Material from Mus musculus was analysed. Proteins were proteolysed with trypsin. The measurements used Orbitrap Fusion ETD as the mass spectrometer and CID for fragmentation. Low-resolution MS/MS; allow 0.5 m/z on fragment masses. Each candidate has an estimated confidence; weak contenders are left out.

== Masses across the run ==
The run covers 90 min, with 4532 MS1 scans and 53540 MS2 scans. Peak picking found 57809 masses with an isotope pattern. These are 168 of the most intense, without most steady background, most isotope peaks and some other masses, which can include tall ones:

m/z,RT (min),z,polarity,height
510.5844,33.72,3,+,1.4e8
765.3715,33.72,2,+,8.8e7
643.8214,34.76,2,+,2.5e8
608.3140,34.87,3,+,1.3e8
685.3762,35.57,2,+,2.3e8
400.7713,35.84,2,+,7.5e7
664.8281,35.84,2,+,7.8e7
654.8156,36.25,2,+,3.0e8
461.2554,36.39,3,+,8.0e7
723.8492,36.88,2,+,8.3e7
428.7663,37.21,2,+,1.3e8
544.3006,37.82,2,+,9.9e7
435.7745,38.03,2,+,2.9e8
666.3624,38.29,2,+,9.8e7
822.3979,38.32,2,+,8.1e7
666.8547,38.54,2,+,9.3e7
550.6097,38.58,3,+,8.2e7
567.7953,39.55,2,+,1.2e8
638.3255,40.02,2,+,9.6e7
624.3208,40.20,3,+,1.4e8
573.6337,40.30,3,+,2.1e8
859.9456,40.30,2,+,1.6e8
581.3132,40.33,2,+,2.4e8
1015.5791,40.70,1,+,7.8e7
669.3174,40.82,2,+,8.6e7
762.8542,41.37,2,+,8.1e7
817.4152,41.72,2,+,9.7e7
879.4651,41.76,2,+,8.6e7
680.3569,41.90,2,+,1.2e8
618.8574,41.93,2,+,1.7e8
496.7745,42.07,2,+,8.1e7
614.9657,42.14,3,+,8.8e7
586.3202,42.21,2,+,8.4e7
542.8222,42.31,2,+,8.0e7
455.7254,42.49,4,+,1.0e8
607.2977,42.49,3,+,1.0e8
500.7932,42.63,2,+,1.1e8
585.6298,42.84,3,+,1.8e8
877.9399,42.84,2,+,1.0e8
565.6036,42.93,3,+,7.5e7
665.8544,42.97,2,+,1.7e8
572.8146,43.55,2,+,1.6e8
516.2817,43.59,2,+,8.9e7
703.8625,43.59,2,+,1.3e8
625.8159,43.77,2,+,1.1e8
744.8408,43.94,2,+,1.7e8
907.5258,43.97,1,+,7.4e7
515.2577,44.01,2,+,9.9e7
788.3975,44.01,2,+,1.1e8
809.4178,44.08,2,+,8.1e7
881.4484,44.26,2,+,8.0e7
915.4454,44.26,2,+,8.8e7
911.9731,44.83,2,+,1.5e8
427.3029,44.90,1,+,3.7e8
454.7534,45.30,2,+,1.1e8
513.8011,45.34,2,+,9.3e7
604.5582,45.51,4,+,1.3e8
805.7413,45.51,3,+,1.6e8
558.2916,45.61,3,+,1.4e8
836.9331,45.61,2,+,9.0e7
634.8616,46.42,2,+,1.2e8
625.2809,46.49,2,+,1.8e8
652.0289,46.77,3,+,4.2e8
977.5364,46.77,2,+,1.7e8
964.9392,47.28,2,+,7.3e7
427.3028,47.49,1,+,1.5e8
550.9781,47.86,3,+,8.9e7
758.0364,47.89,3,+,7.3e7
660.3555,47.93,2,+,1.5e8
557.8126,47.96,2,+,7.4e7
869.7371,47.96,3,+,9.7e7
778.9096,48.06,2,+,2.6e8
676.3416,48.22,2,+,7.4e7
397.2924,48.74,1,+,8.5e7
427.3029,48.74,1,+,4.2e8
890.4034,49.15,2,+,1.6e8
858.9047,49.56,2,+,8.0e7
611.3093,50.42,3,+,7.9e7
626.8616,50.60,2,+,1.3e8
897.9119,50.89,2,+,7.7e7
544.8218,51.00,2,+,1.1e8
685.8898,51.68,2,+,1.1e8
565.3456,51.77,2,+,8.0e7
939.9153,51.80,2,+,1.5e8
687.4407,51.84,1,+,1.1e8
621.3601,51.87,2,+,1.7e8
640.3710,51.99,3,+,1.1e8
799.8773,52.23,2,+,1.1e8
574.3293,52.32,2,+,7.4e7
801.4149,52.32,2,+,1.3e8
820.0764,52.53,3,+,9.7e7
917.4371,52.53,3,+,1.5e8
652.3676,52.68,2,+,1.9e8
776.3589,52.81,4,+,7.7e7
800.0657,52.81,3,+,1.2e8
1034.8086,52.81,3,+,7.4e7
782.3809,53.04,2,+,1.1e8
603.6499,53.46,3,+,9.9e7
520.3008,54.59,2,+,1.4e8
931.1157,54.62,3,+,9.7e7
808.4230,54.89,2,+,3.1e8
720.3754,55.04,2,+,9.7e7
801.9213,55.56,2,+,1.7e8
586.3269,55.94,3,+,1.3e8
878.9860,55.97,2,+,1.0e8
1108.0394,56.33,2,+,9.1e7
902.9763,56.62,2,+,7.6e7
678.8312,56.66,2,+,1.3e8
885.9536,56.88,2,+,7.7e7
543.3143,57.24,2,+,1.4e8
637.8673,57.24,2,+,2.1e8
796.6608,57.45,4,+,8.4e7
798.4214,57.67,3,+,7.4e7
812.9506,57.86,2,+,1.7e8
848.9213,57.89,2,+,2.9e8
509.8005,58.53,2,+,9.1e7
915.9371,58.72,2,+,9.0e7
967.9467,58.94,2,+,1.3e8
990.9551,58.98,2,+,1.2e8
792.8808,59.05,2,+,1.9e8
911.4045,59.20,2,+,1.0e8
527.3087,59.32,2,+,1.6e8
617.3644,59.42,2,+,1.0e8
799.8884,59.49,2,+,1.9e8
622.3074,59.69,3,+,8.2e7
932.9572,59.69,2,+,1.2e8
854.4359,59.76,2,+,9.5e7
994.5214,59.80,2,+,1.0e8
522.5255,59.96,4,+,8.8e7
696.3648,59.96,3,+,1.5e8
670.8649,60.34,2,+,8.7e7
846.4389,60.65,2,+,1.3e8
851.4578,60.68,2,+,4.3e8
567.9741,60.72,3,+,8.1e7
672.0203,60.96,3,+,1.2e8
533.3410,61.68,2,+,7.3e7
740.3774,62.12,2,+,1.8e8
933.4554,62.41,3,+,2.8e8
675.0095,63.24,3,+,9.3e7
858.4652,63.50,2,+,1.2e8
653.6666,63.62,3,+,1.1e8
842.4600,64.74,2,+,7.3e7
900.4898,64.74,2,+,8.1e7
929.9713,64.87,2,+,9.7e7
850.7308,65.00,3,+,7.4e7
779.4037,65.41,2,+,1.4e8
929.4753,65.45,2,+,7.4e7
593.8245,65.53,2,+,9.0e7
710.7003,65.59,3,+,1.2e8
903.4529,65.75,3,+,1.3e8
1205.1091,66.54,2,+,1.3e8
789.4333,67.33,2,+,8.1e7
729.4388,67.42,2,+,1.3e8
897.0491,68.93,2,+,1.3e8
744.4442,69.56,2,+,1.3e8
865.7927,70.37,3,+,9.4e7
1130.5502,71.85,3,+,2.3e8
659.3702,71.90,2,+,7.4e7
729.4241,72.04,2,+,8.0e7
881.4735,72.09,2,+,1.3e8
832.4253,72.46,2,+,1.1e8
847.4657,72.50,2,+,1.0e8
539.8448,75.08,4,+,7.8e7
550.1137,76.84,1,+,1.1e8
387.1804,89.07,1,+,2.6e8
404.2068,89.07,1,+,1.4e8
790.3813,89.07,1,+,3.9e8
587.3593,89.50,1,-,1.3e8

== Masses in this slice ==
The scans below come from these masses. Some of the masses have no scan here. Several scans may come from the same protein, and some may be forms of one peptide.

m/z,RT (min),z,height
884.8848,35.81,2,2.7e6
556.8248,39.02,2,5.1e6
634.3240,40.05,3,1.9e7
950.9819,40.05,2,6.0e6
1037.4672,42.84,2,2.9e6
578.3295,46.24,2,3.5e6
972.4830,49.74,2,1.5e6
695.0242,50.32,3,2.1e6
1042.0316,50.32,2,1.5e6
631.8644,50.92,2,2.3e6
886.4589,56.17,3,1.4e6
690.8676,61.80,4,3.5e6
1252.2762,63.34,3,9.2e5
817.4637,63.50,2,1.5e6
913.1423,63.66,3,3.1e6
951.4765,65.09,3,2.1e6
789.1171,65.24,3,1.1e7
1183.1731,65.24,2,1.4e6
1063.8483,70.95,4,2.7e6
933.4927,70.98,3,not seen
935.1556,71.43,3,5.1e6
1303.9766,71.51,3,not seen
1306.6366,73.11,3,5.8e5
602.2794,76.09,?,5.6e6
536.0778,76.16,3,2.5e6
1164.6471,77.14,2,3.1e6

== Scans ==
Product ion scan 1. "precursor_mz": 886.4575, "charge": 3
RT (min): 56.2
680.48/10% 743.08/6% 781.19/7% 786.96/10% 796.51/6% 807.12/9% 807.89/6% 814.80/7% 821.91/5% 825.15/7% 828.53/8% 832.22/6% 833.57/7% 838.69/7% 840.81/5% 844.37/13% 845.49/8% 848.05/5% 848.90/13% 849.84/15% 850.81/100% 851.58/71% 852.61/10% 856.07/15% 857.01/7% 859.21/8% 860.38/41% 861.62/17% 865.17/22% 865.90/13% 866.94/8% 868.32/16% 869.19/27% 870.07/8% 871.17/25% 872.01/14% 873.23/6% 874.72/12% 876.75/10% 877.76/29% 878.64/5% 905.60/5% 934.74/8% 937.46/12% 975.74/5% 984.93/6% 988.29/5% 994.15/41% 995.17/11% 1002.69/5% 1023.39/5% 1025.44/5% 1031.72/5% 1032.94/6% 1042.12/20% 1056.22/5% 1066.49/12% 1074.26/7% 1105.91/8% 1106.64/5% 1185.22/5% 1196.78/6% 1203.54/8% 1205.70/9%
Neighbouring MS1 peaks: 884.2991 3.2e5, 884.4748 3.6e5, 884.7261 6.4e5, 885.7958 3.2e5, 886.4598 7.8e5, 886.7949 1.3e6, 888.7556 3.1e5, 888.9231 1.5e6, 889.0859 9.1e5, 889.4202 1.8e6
Suggested sequence: IADFKNTLPVELLHESELSGSETK, 90%
Labelled peaks:
y21+++ 786.96
b14++ 796.51
y17++ 934.74
y9 937.46
y19++ 1042.12
y10 1066.49
y11 1203.54
b22++ 1205.70

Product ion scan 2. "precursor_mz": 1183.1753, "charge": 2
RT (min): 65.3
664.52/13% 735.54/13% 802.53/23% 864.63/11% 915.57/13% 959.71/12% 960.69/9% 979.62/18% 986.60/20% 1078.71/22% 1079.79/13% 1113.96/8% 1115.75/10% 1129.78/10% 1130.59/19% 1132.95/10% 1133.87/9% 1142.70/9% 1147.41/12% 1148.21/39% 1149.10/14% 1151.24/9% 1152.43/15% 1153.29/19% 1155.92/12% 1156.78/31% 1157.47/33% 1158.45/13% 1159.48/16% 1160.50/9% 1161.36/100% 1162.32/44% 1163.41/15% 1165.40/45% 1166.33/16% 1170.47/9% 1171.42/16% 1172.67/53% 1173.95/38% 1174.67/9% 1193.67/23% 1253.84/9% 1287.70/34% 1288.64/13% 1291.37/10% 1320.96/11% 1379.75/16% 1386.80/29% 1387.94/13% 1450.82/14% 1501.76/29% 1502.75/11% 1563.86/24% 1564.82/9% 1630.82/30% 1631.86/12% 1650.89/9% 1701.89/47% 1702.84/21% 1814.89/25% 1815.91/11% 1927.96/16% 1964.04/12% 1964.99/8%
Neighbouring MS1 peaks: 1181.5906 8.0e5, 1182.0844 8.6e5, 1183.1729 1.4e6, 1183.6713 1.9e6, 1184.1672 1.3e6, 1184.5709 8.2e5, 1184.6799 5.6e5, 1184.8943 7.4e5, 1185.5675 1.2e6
Suggested sequence: KPLVIIAEDVDGEALSTLVLNR, 99%
Labelled peaks:
b6 664.52
b7 735.54
y7 802.53
b8 864.63
y8 915.57
b9 979.62
y9 986.60
b10 1078.71
b10 iso1 1079.79
y10 1115.75
y11 1172.67
precursor-H2O++ 1173.95
b11 1193.67
y12 1287.70
y12 iso1 1288.64
b13 1379.75
y13 1386.80
y13 iso1 1387.94
b14 1450.82
y14 1501.76
y14 iso1 1502.75
b15 1563.86
b15 iso1 1564.82
y15 1630.82
y15 iso1 1631.86
b16 1650.89
y16 1701.89
y16 iso1 1702.84
y17 1814.89
y17 iso1 1815.91
y18 1927.96
b19 1964.04
b19 iso1 1964.99

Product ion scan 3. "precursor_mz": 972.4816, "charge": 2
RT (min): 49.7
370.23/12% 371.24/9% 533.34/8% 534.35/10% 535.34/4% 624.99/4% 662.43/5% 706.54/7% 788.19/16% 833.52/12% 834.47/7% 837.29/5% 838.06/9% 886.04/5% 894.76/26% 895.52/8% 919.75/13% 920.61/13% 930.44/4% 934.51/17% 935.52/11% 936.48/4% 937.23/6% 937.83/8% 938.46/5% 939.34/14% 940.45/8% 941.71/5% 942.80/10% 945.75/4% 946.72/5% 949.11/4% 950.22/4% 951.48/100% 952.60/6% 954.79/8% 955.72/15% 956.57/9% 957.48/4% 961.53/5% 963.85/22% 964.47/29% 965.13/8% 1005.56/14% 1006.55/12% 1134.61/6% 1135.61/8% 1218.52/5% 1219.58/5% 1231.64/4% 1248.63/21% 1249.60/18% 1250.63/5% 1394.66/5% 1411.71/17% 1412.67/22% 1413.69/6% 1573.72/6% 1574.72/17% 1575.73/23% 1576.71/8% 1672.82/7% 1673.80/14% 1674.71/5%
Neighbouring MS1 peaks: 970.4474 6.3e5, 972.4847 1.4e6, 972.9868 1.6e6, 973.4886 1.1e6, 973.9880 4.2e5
Suggested sequence: (+43.01)-INVYYNEATGNKYVPR, 90%
Labelled peaks:
b3 370.23
y3 371.24
b4 533.34
y4 534.35
y4 iso1 535.34
y11++ 624.99
y5 662.43
y12++ 706.54
y13++ 788.19
y7 833.52
y7 iso1 834.47
y15++ 894.76
y8 934.51
y8 iso1 935.52
b7 939.34
b7 iso1 940.45
y9 1005.56
y9 iso1 1006.55
y10 1134.61
y11-NH3 1231.64
y11 1248.63
y11 iso1 1249.60
y12-NH3 1394.66
y12 1411.71
b13 1573.72
y13 1574.72
b14 1672.82
y14 1673.80
y14 iso1 1674.71

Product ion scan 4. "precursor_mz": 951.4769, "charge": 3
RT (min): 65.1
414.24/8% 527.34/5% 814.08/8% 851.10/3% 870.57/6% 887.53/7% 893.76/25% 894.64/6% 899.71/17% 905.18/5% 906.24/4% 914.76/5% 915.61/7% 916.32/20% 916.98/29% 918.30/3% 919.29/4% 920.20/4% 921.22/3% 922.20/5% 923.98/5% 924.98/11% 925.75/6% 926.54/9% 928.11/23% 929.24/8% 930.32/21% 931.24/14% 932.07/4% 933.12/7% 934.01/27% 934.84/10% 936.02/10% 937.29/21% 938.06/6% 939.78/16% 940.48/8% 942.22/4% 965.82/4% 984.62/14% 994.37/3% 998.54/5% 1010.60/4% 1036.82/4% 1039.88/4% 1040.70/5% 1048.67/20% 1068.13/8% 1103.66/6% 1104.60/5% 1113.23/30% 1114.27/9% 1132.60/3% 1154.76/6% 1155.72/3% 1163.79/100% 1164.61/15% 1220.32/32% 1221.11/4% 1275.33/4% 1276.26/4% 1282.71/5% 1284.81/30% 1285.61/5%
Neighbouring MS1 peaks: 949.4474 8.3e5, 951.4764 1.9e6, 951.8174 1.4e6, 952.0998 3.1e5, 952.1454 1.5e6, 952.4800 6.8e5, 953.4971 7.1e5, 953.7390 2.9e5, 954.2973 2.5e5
Suggested sequence: (+43.01)-IQEITEQLDITTSEYEKEKLNER, 40%
Labelled peaks:
b3 414.24
y14++ 870.57
y7 916.32
y15++ 928.11
y16++ 984.62
b8 998.54
y17++ 1048.67
y18++ or b9 1113.23
y19++ 1163.79
y20++ 1220.32
y21++ 1284.81

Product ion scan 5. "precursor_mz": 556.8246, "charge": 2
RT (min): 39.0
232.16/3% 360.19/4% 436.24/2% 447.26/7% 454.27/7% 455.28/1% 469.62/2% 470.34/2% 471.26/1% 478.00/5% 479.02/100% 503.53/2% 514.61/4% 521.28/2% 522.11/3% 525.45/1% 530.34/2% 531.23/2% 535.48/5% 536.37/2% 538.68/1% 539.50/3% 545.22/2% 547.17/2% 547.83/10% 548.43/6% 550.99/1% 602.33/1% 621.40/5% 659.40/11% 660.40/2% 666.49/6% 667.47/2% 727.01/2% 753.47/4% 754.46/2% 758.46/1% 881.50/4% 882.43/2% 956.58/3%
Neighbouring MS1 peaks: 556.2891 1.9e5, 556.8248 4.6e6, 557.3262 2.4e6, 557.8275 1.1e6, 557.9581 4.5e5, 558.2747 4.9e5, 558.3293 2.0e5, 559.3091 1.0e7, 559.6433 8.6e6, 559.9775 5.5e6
Suggested sequence: GVPTVVISQGR, 99%
Labelled peaks:
y2 232.16
y3 360.19
b5-H2O 436.24
y4 447.26
b5 454.27
b5 iso1 455.28
y9++ 479.02
b6-H2O 535.48
b6-H2O iso1 536.37
precursor-H2O++ 547.83
y6 659.40
y6 iso1 660.40
b7 666.49
b7 iso1 667.47
b8 753.47
b8 iso1 754.46
b9 881.50
b9 iso1 882.43
y9 956.58

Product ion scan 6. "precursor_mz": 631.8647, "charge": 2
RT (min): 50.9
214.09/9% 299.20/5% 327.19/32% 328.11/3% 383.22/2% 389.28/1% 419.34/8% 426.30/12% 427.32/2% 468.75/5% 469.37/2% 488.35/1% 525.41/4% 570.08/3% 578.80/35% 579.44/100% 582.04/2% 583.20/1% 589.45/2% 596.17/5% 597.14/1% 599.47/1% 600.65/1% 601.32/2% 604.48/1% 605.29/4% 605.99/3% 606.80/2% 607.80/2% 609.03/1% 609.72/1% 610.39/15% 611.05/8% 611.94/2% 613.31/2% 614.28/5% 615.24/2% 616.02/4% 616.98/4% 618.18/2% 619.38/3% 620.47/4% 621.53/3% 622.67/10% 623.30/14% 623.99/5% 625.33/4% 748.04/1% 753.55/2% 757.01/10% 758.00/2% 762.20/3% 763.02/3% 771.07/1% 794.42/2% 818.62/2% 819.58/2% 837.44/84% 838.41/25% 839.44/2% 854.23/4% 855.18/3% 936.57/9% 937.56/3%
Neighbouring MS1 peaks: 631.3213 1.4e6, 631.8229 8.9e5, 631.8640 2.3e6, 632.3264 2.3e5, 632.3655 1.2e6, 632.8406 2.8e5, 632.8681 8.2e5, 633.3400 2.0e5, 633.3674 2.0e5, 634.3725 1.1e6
Suggested sequence: (+43.01)-GLLVPDHVITR, 80%
Labelled peaks:
b2 214.09
a3 299.20
b3 327.19
y3 389.28
y7++ 419.34
b4 426.30
b4 iso1 427.32
y8++ 468.75
y4 488.35
y9++ 525.41
a6 610.39
b6-H2O 620.47
precursor-H2O++ 622.67
y5 625.33
y7 837.44
y7 iso1 838.41
y8 936.57
y8 iso1 937.56

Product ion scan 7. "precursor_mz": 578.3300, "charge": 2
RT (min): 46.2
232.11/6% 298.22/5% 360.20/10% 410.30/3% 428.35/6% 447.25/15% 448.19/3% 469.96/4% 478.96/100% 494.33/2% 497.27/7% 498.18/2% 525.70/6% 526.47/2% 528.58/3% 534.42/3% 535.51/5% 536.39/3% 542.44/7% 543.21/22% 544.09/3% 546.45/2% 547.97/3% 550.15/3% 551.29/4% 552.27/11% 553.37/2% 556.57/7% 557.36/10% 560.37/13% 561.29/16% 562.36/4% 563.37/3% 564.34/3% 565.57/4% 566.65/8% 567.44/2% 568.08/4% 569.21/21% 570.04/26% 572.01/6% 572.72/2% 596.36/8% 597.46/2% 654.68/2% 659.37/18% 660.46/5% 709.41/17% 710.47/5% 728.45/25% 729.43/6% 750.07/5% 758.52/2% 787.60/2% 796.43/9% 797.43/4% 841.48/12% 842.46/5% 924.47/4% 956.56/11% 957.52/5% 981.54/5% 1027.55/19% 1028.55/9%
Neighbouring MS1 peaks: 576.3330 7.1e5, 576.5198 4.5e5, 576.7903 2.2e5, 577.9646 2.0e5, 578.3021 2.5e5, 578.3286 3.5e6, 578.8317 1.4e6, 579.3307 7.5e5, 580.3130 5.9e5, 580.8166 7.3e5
Against scan 5, the neutral mass is about 43.01 Da heavier. The peaks in common include scan 5's y2, y3, y4, y6, y9 and y9++. Moved by the same mass: that scan's b5 to 497.27, b7 to 709.41, b8 to 796.43, b9 to 924.47.
Suggested sequence: (+43.01)-GVPTVVISQGR, 90%
Labelled peaks:
y2 232.11
y3 360.20
y4 447.25
y4 iso1 448.19
y9++ 478.96
b5 497.27
b5 iso1 498.18
y5-NH3 543.21
y5-NH3 iso1 544.09
y5 560.37
precursor-H2O++ 569.21
b6 596.36
b6 iso1 597.46
y6 659.37
y6 iso1 660.46
b7 709.41
b7 iso1 710.47
y7 758.52
b8 796.43
b8 iso1 797.43
y8-H2O 841.48
b9 924.47
y9 956.56
y9 iso1 957.52
b10 981.54

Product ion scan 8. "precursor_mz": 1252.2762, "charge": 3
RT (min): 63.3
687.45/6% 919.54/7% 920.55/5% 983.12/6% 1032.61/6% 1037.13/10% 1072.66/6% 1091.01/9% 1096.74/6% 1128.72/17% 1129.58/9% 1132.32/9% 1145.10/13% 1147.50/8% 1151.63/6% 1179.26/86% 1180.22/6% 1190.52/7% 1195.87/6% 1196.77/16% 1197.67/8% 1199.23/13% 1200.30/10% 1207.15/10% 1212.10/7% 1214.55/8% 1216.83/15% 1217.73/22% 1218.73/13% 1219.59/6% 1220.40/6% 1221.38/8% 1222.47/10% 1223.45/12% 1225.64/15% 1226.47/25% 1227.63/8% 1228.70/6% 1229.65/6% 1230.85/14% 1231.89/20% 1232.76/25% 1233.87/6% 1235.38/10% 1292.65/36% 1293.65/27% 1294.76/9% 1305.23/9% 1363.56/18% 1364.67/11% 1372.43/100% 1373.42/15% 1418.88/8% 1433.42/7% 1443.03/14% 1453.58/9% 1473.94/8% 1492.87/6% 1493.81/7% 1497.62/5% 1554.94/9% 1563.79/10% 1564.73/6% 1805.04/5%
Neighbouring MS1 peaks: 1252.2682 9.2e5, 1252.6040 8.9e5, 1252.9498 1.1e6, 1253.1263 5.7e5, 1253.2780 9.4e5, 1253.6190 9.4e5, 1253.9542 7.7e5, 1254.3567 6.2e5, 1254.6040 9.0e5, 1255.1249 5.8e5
Suggested sequence: TSDSKEEIKEPESFNAAAQEAEAPYISIAC(+57.02)DLIK, 90%
Labelled peaks:
b12++ 687.45
y8 919.54
y9 1032.61
b20++ 1096.74
b21++ 1132.32
b10 1147.50
b22++ 1196.77
b23-NH3++ or b23-H2O++ 1223.45
b11-H2O 1226.47
b11-H2O iso1 1227.63
b23++ 1231.89
y11 1292.65
y11 iso1 1293.65
y12 1363.56
y12 iso1 1364.67
b26++ 1418.88
y26++ 1433.42
b27-NH3++ or b27-H2O++ 1453.58
y13 1492.87
y13 iso1 1493.81
y14 1563.79
y14 iso1 1564.73
b33++ 1805.04

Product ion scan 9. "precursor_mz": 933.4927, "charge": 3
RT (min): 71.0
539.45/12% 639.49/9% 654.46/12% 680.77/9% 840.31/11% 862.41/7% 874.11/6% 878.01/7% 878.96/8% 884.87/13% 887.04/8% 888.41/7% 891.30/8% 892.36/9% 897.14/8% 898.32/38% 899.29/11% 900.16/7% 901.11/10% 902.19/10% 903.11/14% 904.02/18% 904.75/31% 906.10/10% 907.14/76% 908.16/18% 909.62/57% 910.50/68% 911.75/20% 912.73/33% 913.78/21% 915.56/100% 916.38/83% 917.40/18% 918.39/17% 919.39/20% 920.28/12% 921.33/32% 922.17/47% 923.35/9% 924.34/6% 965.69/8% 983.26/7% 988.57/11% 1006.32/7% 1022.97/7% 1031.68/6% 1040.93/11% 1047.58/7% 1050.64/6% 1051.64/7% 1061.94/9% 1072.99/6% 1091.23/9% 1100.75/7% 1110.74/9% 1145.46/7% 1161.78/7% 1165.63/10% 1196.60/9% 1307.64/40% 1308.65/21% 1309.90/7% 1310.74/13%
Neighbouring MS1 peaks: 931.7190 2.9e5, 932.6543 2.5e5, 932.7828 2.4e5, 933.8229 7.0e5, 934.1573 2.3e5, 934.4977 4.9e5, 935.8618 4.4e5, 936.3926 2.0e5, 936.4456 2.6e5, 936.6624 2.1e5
Suggested sequence: no reliable match

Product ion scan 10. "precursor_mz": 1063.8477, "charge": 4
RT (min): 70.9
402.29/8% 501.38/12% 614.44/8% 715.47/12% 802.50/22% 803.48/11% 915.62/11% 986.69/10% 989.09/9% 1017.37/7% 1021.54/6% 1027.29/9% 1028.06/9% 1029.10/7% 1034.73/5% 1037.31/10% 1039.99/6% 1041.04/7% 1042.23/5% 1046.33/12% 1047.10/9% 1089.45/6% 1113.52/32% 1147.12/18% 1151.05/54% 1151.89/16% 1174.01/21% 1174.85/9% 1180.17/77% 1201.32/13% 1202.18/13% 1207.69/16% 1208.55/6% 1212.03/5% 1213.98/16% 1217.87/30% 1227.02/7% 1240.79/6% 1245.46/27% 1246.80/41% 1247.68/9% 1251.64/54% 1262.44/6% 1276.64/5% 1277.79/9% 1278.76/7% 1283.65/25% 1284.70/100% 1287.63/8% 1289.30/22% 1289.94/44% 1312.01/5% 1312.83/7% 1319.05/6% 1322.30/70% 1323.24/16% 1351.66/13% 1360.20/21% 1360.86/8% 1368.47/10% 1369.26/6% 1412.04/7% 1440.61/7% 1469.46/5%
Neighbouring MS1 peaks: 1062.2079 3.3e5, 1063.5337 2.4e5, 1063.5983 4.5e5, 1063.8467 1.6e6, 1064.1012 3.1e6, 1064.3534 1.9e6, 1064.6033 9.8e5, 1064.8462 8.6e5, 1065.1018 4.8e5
Suggested sequence: ISSVQSIVPALEIAN(+0.98)AHRKPLVIIAEDVDGEALSTLVLNR, 30%; else ISSVQ(+0.98)SIVPALEIANAHRKPLVIIAEDVDGEALSTLVLNR, 25%; else ISSVQSIVPALEIANAHRKPLVIIAEDVDGEALSTLVLNR isolated at M+1, 25%
Labelled peaks for the leading candidate:
y3 402.29
y4 501.38
y5 614.44
y6 or b7 715.47
y7 802.50
y7 iso1 803.48
y8 915.62
y9 986.69
b21++ or b32+++ 1113.52
y32+++ 1147.12
b33+++ 1151.05
y33+++ or b34+++ 1180.17
b12-NH3 1207.69
b12-NH3 iso1 1208.55
b35+++ 1213.98
y34+++ 1217.87
y35+++ 1246.80
b36+++ 1251.64
b24++ 1276.64
b37+++ 1284.70
y12 1287.63
b25++ 1312.01
b38+++ 1322.30
y38+++ 1351.66
b39+++ 1360.20

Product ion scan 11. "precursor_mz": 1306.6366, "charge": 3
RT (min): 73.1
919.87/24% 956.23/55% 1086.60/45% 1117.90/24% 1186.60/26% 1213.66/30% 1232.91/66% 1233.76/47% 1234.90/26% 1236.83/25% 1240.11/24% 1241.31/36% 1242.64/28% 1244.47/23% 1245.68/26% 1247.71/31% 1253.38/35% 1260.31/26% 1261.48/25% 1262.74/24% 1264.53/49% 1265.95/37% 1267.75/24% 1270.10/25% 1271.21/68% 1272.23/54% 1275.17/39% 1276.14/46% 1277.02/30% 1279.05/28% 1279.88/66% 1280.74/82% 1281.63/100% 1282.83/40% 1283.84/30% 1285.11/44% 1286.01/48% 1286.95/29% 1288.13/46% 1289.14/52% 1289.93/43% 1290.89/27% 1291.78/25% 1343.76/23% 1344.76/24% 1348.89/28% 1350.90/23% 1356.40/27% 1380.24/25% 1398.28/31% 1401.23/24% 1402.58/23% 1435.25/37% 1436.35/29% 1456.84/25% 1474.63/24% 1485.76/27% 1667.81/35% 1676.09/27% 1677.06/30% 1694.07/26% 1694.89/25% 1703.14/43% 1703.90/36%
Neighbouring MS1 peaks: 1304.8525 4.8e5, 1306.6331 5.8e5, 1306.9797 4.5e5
Suggested sequence: YLATYSN(+0.98)TDSHISFWQMNTSLLGSIGMLNSAPQLR, 40%; else YLATYSNTDSHISFWQMN(+0.98)TSLLGSIGMLNSAPQLR, 15%; else YLATYSNTDSHISFWQ(+0.98)MNTSLLGSIGMLNSAPQLR, 10%
These differ only in where the modification sits.
Labelled peaks for the leading candidate:
y10 1086.60
y22++ 1232.91
y23++ 1276.14
b22-H2O++ 1279.05
b22++ 1288.13
y13 1343.76
y13 iso1 1344.76
y25++ 1401.23
y14 1456.84
b30++ 1667.81
b31++ 1703.14

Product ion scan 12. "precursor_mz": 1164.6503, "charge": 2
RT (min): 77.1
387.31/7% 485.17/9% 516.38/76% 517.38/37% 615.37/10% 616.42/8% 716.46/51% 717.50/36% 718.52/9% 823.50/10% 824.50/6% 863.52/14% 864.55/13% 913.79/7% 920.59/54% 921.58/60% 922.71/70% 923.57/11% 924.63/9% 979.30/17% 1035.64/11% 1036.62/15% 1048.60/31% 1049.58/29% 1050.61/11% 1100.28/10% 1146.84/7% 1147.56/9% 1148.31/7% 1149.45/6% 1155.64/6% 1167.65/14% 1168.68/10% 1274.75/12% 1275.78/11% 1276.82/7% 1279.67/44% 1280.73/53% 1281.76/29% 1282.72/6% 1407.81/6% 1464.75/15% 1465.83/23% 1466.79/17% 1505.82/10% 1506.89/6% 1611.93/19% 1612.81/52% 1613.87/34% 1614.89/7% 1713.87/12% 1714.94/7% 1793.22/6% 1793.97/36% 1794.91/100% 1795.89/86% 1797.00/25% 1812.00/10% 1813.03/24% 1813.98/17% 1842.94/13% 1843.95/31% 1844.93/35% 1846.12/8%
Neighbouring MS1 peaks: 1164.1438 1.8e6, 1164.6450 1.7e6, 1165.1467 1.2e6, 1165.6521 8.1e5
Suggested sequence: (+43.01)-SIEIPAGLTELLQGFTVEVLR, 90%
Labelled peaks:
y3 387.31
y4 516.38
y5 615.37
y6 716.46
b8 824.50
y7 863.52
y8 920.59
b10-H2O 1036.62
y9 1048.60
precursor-H2O++ 1155.64
b11 1167.65
b11 iso1 1168.68
y11 1274.75
y11 iso1 1275.78
b12 1280.73
b12 iso1 1281.76
b14 1465.83
b14 iso1 1466.79
b15 1612.81
b15 iso1 1613.87
b16 1713.87
b16 iso1 1714.94
b17-H2O 1794.91
b17-H2O iso1 1795.89
b17 1813.03
b17 iso1 1813.98
y17 1842.94

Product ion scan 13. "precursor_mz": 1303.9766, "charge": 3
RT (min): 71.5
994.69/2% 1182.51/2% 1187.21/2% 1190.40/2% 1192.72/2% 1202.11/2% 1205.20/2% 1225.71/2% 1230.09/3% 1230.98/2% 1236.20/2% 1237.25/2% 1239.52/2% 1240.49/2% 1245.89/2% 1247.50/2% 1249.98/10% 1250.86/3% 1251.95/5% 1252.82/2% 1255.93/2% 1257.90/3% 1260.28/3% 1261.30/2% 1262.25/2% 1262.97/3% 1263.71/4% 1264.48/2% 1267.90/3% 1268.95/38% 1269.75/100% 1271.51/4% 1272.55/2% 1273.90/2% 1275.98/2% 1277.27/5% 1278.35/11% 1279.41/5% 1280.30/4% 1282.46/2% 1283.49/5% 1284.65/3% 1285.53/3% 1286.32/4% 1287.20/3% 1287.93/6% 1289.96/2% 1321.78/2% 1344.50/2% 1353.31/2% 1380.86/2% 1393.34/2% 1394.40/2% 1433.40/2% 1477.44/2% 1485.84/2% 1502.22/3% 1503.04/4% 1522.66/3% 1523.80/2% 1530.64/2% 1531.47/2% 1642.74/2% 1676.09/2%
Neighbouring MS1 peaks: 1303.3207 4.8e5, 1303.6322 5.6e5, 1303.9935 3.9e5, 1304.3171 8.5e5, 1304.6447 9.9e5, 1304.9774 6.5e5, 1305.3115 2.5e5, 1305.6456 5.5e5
Suggested sequence: KIELAVFHDAPIGYDDFVANC(+57.02)TIQFEELLQNGSR, 60%
Labelled peaks:
y10 1192.72
y21++ 1260.28
b25++ 1433.40

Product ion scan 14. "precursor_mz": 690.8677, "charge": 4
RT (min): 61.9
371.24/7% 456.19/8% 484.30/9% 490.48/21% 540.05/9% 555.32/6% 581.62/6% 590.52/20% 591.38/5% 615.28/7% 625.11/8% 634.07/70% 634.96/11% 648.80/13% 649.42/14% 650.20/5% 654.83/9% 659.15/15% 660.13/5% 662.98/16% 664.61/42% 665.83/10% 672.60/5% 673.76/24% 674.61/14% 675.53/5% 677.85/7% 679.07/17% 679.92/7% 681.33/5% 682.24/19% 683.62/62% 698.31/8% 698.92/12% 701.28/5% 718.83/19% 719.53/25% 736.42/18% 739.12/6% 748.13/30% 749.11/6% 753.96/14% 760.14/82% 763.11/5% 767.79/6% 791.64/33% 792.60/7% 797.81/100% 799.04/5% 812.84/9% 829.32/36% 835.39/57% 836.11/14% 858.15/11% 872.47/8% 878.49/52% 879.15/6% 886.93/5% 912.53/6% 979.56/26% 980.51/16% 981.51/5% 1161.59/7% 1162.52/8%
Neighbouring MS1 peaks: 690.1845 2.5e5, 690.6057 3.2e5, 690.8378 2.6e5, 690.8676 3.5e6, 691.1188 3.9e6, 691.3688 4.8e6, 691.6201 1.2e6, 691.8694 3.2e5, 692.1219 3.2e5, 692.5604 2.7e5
Suggested sequence: GAEILADTFKDYAVSTVPVADSLHLK, 99%
Labelled peaks:
b4 371.24
y13+++ or a5 456.19
b5 484.30
y9++ 490.48
y10++ 540.05
b6 555.32
y11++ 590.52
y12++ 634.07
b12++ 662.98
y13++ 683.62
b13++ 698.31
y14++ 718.83
y20+++ 736.42
b14++ 748.13
y21+++ 760.14
b15++ 791.64
y22+++ 797.81
y23+++ 835.39
y16++ 858.15
y24+++ 878.49
y9 979.56
y9 iso1 980.51
b11 1161.59

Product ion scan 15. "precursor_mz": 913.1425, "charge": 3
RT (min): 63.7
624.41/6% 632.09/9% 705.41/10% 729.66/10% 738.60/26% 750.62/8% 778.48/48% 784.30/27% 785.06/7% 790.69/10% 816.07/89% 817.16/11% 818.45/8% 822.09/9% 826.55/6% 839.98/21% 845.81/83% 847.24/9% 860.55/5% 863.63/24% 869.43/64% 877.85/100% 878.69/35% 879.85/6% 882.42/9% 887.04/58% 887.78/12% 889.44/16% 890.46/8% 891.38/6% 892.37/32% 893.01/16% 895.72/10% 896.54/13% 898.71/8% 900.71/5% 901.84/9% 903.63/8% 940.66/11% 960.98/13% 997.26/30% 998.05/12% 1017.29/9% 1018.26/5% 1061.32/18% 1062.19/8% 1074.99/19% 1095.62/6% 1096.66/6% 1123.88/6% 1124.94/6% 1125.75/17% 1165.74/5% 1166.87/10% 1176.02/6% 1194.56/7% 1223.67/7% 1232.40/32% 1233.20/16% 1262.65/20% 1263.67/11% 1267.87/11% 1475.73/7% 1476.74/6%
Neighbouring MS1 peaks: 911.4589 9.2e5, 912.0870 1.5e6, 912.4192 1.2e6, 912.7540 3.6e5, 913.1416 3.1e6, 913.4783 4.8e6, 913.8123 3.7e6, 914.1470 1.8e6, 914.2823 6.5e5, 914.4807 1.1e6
Suggested sequence: (+43.01)-HAVGPRPQTFLLDPYIALNVDDSR, 30%
Labelled peaks:
b11++ 624.41
y11++ 632.09
y6 705.41
b13++ 738.60
y7 818.45
b8-NH3 869.43
y8 889.44
y8 iso1 890.46
b17++ 960.98
b18++ 1017.29
b20++ 1123.88
y11 1262.65
y11 iso1 1263.67
b13 1475.73
b13 iso1 1476.74

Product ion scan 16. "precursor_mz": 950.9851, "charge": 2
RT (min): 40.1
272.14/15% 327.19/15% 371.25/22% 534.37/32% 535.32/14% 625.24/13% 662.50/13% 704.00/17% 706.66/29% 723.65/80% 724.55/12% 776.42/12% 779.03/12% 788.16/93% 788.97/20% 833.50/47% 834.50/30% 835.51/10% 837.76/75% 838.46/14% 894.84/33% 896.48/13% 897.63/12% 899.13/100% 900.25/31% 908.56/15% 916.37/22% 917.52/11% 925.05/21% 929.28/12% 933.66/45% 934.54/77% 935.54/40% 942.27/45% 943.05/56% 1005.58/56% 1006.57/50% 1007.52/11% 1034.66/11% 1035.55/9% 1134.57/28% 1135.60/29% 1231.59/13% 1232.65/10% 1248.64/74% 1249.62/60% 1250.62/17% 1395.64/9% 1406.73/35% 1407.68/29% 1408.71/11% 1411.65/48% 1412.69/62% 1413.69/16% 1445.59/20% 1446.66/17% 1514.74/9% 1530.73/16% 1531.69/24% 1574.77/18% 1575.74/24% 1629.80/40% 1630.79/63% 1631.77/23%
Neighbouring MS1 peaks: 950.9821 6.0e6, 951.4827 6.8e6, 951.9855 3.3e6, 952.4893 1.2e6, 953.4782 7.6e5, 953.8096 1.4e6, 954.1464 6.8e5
Relative to scan 3, this peptide measures about 42.99 Da lighter. Recurring here: that scan's y9, y10, y11, y12, y12++, y13, y13++ and y15++. Moved by the same mass: scan 3's b3 to 327.19, b7 to 896.48, b13 to 1530.73, b14 to 1629.80.
Suggested sequence: INVYYNEATGNKYVPR, 99%
Labelled peaks:
y2 272.14
b3 327.19
y3 371.25
y4 534.37
y4 iso1 535.32
y5 662.50
y12++ 706.66
y6 776.42
y13-H2O++ 779.03
y13++ 788.16
y7 833.50
y7 iso1 834.50
y14++ 837.76
y15++ 894.84
b7 896.48
y8 934.54
y8 iso1 935.54
precursor-H2O++ 942.27
y9 1005.58
y10 1134.57
y11-NH3 1231.59
y11-NH3 iso1 1232.65
y11 1248.64
y11 iso1 1249.62
y12 1411.65
b13 1530.73
y13 1574.77
b14 1629.80

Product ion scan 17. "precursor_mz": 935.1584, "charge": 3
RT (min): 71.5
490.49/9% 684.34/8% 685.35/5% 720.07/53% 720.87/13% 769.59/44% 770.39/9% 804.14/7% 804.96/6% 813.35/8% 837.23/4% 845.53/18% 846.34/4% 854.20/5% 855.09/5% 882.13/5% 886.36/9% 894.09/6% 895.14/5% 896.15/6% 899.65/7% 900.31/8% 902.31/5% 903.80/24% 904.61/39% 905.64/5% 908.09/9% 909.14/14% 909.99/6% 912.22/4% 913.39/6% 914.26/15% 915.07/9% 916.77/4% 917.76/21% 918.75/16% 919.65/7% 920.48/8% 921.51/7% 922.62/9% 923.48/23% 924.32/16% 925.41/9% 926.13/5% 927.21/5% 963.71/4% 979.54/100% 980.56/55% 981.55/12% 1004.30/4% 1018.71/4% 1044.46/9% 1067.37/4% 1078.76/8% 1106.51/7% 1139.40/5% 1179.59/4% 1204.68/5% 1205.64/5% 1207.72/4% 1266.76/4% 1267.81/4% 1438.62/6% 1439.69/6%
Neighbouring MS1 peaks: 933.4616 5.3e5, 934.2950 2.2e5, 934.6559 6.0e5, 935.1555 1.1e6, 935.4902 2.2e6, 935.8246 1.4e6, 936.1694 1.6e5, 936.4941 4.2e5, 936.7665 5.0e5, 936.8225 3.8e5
Suggested sequence: no reliable match

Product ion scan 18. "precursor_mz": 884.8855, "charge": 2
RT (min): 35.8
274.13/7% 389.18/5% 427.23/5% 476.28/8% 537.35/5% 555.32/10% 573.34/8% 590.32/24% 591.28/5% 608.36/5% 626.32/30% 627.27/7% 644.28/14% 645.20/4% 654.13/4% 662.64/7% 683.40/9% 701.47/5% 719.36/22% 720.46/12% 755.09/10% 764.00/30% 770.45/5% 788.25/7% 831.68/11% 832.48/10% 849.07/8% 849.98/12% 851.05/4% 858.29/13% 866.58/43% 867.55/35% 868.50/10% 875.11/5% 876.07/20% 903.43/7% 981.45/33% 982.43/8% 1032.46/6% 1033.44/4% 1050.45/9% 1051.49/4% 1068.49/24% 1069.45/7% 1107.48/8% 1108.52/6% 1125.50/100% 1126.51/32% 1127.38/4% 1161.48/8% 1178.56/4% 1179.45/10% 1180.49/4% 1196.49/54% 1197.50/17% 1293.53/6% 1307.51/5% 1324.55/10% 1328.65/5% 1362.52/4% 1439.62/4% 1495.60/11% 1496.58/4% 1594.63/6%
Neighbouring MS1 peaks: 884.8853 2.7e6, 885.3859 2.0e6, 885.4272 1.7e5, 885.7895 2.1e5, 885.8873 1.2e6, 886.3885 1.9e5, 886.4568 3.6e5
Suggested sequence: ELSDQAGSDFENSDVR, 99%
Labelled peaks:
y2 274.13
y3 389.18
b4-H2O 427.23
y4 476.28
b5-H2O 555.32
y5 590.32
y5 iso1 591.28
b6-H2O 626.32
b6 644.28
b6 iso1 645.20
b7-H2O 683.40
y6 719.36
y14++ 764.00
b8-H2O 770.45
b8 788.25
y7 866.58
precursor-H2O++ 876.07
b9 903.43
y8 981.45
y8 iso1 982.43
b10-H2O 1032.46
b10 1050.45
y9 1068.49
y9 iso1 1069.45
y10-H2O 1107.48
y10 1125.50
y10 iso1 1126.51
b11-H2O 1161.48
y11-H2O 1178.56
b11 1179.45
b11 iso1 1180.49
y11 1196.49
y11 iso1 1197.50
b12 1293.53
y12-NH3 1307.51
y12 1324.55
b13-H2O 1362.52
y13 1439.62
b14 1495.60
b14 iso1 1496.58
b15 1594.63

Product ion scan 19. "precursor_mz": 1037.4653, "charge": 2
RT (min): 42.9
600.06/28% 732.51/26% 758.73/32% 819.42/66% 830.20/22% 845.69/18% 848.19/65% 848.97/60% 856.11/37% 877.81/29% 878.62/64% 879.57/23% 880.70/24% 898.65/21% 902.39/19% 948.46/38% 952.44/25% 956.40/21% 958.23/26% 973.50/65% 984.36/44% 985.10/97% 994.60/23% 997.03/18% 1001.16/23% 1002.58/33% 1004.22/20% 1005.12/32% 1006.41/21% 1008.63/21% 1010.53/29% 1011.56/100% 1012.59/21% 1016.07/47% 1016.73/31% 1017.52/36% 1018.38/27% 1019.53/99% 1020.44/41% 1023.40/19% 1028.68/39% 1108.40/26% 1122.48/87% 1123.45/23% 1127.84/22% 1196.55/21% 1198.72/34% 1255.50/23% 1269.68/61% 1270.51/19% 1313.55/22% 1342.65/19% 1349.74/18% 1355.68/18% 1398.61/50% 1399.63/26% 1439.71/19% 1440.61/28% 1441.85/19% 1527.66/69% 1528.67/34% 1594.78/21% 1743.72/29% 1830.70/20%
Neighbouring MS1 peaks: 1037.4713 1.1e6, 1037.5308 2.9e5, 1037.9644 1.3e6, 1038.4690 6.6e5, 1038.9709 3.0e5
Suggested sequence: FSQAIEEFSSESSEANSPK, 99%
Labelled peaks:
y7 732.51
y8 819.42
y9 948.46
b8 952.44
precursor-H2O++ 1028.68
y11 1122.48
y11 iso1 1123.45
b11 1255.50
y12 1269.68
y12 iso1 1270.51
b12 1342.65
y13 1398.61
y13 iso1 1399.63
y14 1527.66
y14 iso1 1528.67
b16 1743.72
b17 1830.70

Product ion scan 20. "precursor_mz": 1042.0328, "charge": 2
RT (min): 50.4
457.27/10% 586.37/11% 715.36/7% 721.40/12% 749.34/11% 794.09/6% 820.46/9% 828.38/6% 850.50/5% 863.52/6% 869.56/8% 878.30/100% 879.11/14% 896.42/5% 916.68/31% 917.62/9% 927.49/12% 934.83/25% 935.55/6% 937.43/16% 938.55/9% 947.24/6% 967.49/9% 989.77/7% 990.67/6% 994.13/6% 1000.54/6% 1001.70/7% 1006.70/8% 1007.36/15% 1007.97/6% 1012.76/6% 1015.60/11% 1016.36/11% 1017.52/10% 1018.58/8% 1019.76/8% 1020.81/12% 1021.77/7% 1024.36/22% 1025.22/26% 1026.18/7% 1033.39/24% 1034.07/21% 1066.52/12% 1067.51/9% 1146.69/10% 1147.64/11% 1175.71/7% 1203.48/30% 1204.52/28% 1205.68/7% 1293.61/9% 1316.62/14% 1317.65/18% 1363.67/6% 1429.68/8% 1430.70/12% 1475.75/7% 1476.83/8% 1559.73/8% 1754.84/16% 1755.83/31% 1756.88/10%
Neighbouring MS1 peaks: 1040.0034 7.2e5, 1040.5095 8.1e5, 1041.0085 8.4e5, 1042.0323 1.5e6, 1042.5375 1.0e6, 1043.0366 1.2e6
Against scan 1, the neutral mass is about 574.30 Da lighter. Shared peaks include that scan's y9, y10 and y11.
Suggested sequence: NTLPVELLHESELSGSETK, 99%
Labelled peaks:
y13++ 715.36
y7 721.40
b7-H2O 749.34
y15-H2O++ 820.46
y8 850.50
b8-NH3 863.52
y16++ 878.30
y9 937.43
y9 iso1 938.55
b9-NH3 1000.54
y10 1066.52
y10 iso1 1067.51
b10 1146.69
y11 1203.48
y11 iso1 1204.52
y12 1316.62
y13 1429.68
b13 1475.75
b13 iso1 1476.83
y16 1754.84

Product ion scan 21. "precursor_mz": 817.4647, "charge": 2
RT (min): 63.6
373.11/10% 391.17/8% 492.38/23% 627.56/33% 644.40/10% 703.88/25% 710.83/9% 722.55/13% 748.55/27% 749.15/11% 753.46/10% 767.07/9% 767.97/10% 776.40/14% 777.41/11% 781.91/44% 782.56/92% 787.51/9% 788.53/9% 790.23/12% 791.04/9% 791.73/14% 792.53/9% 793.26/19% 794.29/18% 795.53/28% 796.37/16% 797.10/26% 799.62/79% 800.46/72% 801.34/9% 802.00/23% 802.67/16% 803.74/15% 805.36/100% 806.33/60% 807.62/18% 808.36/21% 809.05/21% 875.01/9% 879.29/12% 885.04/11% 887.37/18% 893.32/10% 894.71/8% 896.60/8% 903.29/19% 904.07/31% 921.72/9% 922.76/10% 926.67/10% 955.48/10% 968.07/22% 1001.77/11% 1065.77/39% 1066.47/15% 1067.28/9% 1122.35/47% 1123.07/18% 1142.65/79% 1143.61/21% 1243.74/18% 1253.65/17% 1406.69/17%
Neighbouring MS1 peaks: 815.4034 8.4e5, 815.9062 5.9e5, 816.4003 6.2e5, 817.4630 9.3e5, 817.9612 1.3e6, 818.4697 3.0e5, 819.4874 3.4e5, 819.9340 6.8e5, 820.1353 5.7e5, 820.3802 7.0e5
Suggested sequence: unidentified

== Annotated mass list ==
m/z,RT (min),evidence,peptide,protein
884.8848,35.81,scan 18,ELSDQAGSDFENSDVR,Hspa12a
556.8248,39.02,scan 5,GVPTVVISQGR,Dpysl4
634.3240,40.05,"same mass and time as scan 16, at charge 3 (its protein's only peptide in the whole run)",INVYYNEATGNKYVPR,Tubb2b (rests on one peptide)
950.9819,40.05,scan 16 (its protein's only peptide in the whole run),INVYYNEATGNKYVPR,Tubb2b (rests on one peptide)
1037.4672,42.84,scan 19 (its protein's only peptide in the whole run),FSQAIEEFSSESSEANSPK,Svs6 (rests on one peptide)
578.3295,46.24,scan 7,(+43.01)-GVPTVVISQGR,Dpysl4
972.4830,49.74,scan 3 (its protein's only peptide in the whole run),(+43.01)-INVYYNEATGNKYVPR,Tubb2b (rests on one peptide)
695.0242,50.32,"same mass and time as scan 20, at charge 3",NTLPVELLHESELSGSETK,Rtn3
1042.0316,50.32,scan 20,NTLPVELLHESELSGSETK,Rtn3
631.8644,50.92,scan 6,(+43.01)-GLLVPDHVITR (uncertain),"Ak4, if the peptide is right"
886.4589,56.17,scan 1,IADFKNTLPVELLHESELSGSETK,Rtn3
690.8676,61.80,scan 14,GAEILADTFKDYAVSTVPVADSLHLK,Ddah1
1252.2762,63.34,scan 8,TSDSKEEIKEPESFNAAAQEAEAPYISIAC(+57.02)DLIK,Rtn4
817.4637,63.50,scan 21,unassigned,-
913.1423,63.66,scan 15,(+43.01)-HAVGPRPQTFLLDPYIALNVDDSR (only a guess),"Prkce, if the peptide is right"
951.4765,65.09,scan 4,(+43.01)-IQEITEQLDITTSEYEKEKLNER (only a guess),"Hspd1, if the peptide is right"
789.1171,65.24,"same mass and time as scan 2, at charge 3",KPLVIIAEDVDGEALSTLVLNR,Hspd1
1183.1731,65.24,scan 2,KPLVIIAEDVDGEALSTLVLNR,Hspd1
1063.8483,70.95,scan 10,ISSVQSIVPALEIAN(+0.98)AHRKPLVIIAEDVDGEALSTLVLNR (only a guess),"Hspd1, if the peptide is right"
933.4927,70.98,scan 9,unassigned,-
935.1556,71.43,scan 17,unassigned,-
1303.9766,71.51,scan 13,KIELAVFHDAPIGYDDFVANC(+57.02)TIQFEELLQNGSR (uncertain),"Prkce, if the peptide is right"
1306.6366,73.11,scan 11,YLATYSN(+0.98)TDSHISFWQMNTSLLGSIGMLNSAPQLR (only a guess),"Wdr7, if the peptide is right"
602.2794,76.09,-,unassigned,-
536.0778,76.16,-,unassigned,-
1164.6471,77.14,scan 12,(+43.01)-SIEIPAGLTELLQGFTVEVLR,Prkar2b

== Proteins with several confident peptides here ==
- Scans 1 and 20: 2 peptides of Reticulon-3 (Rtn3, Q9ES97). These scans cover residues 629-652 of its 964 residues.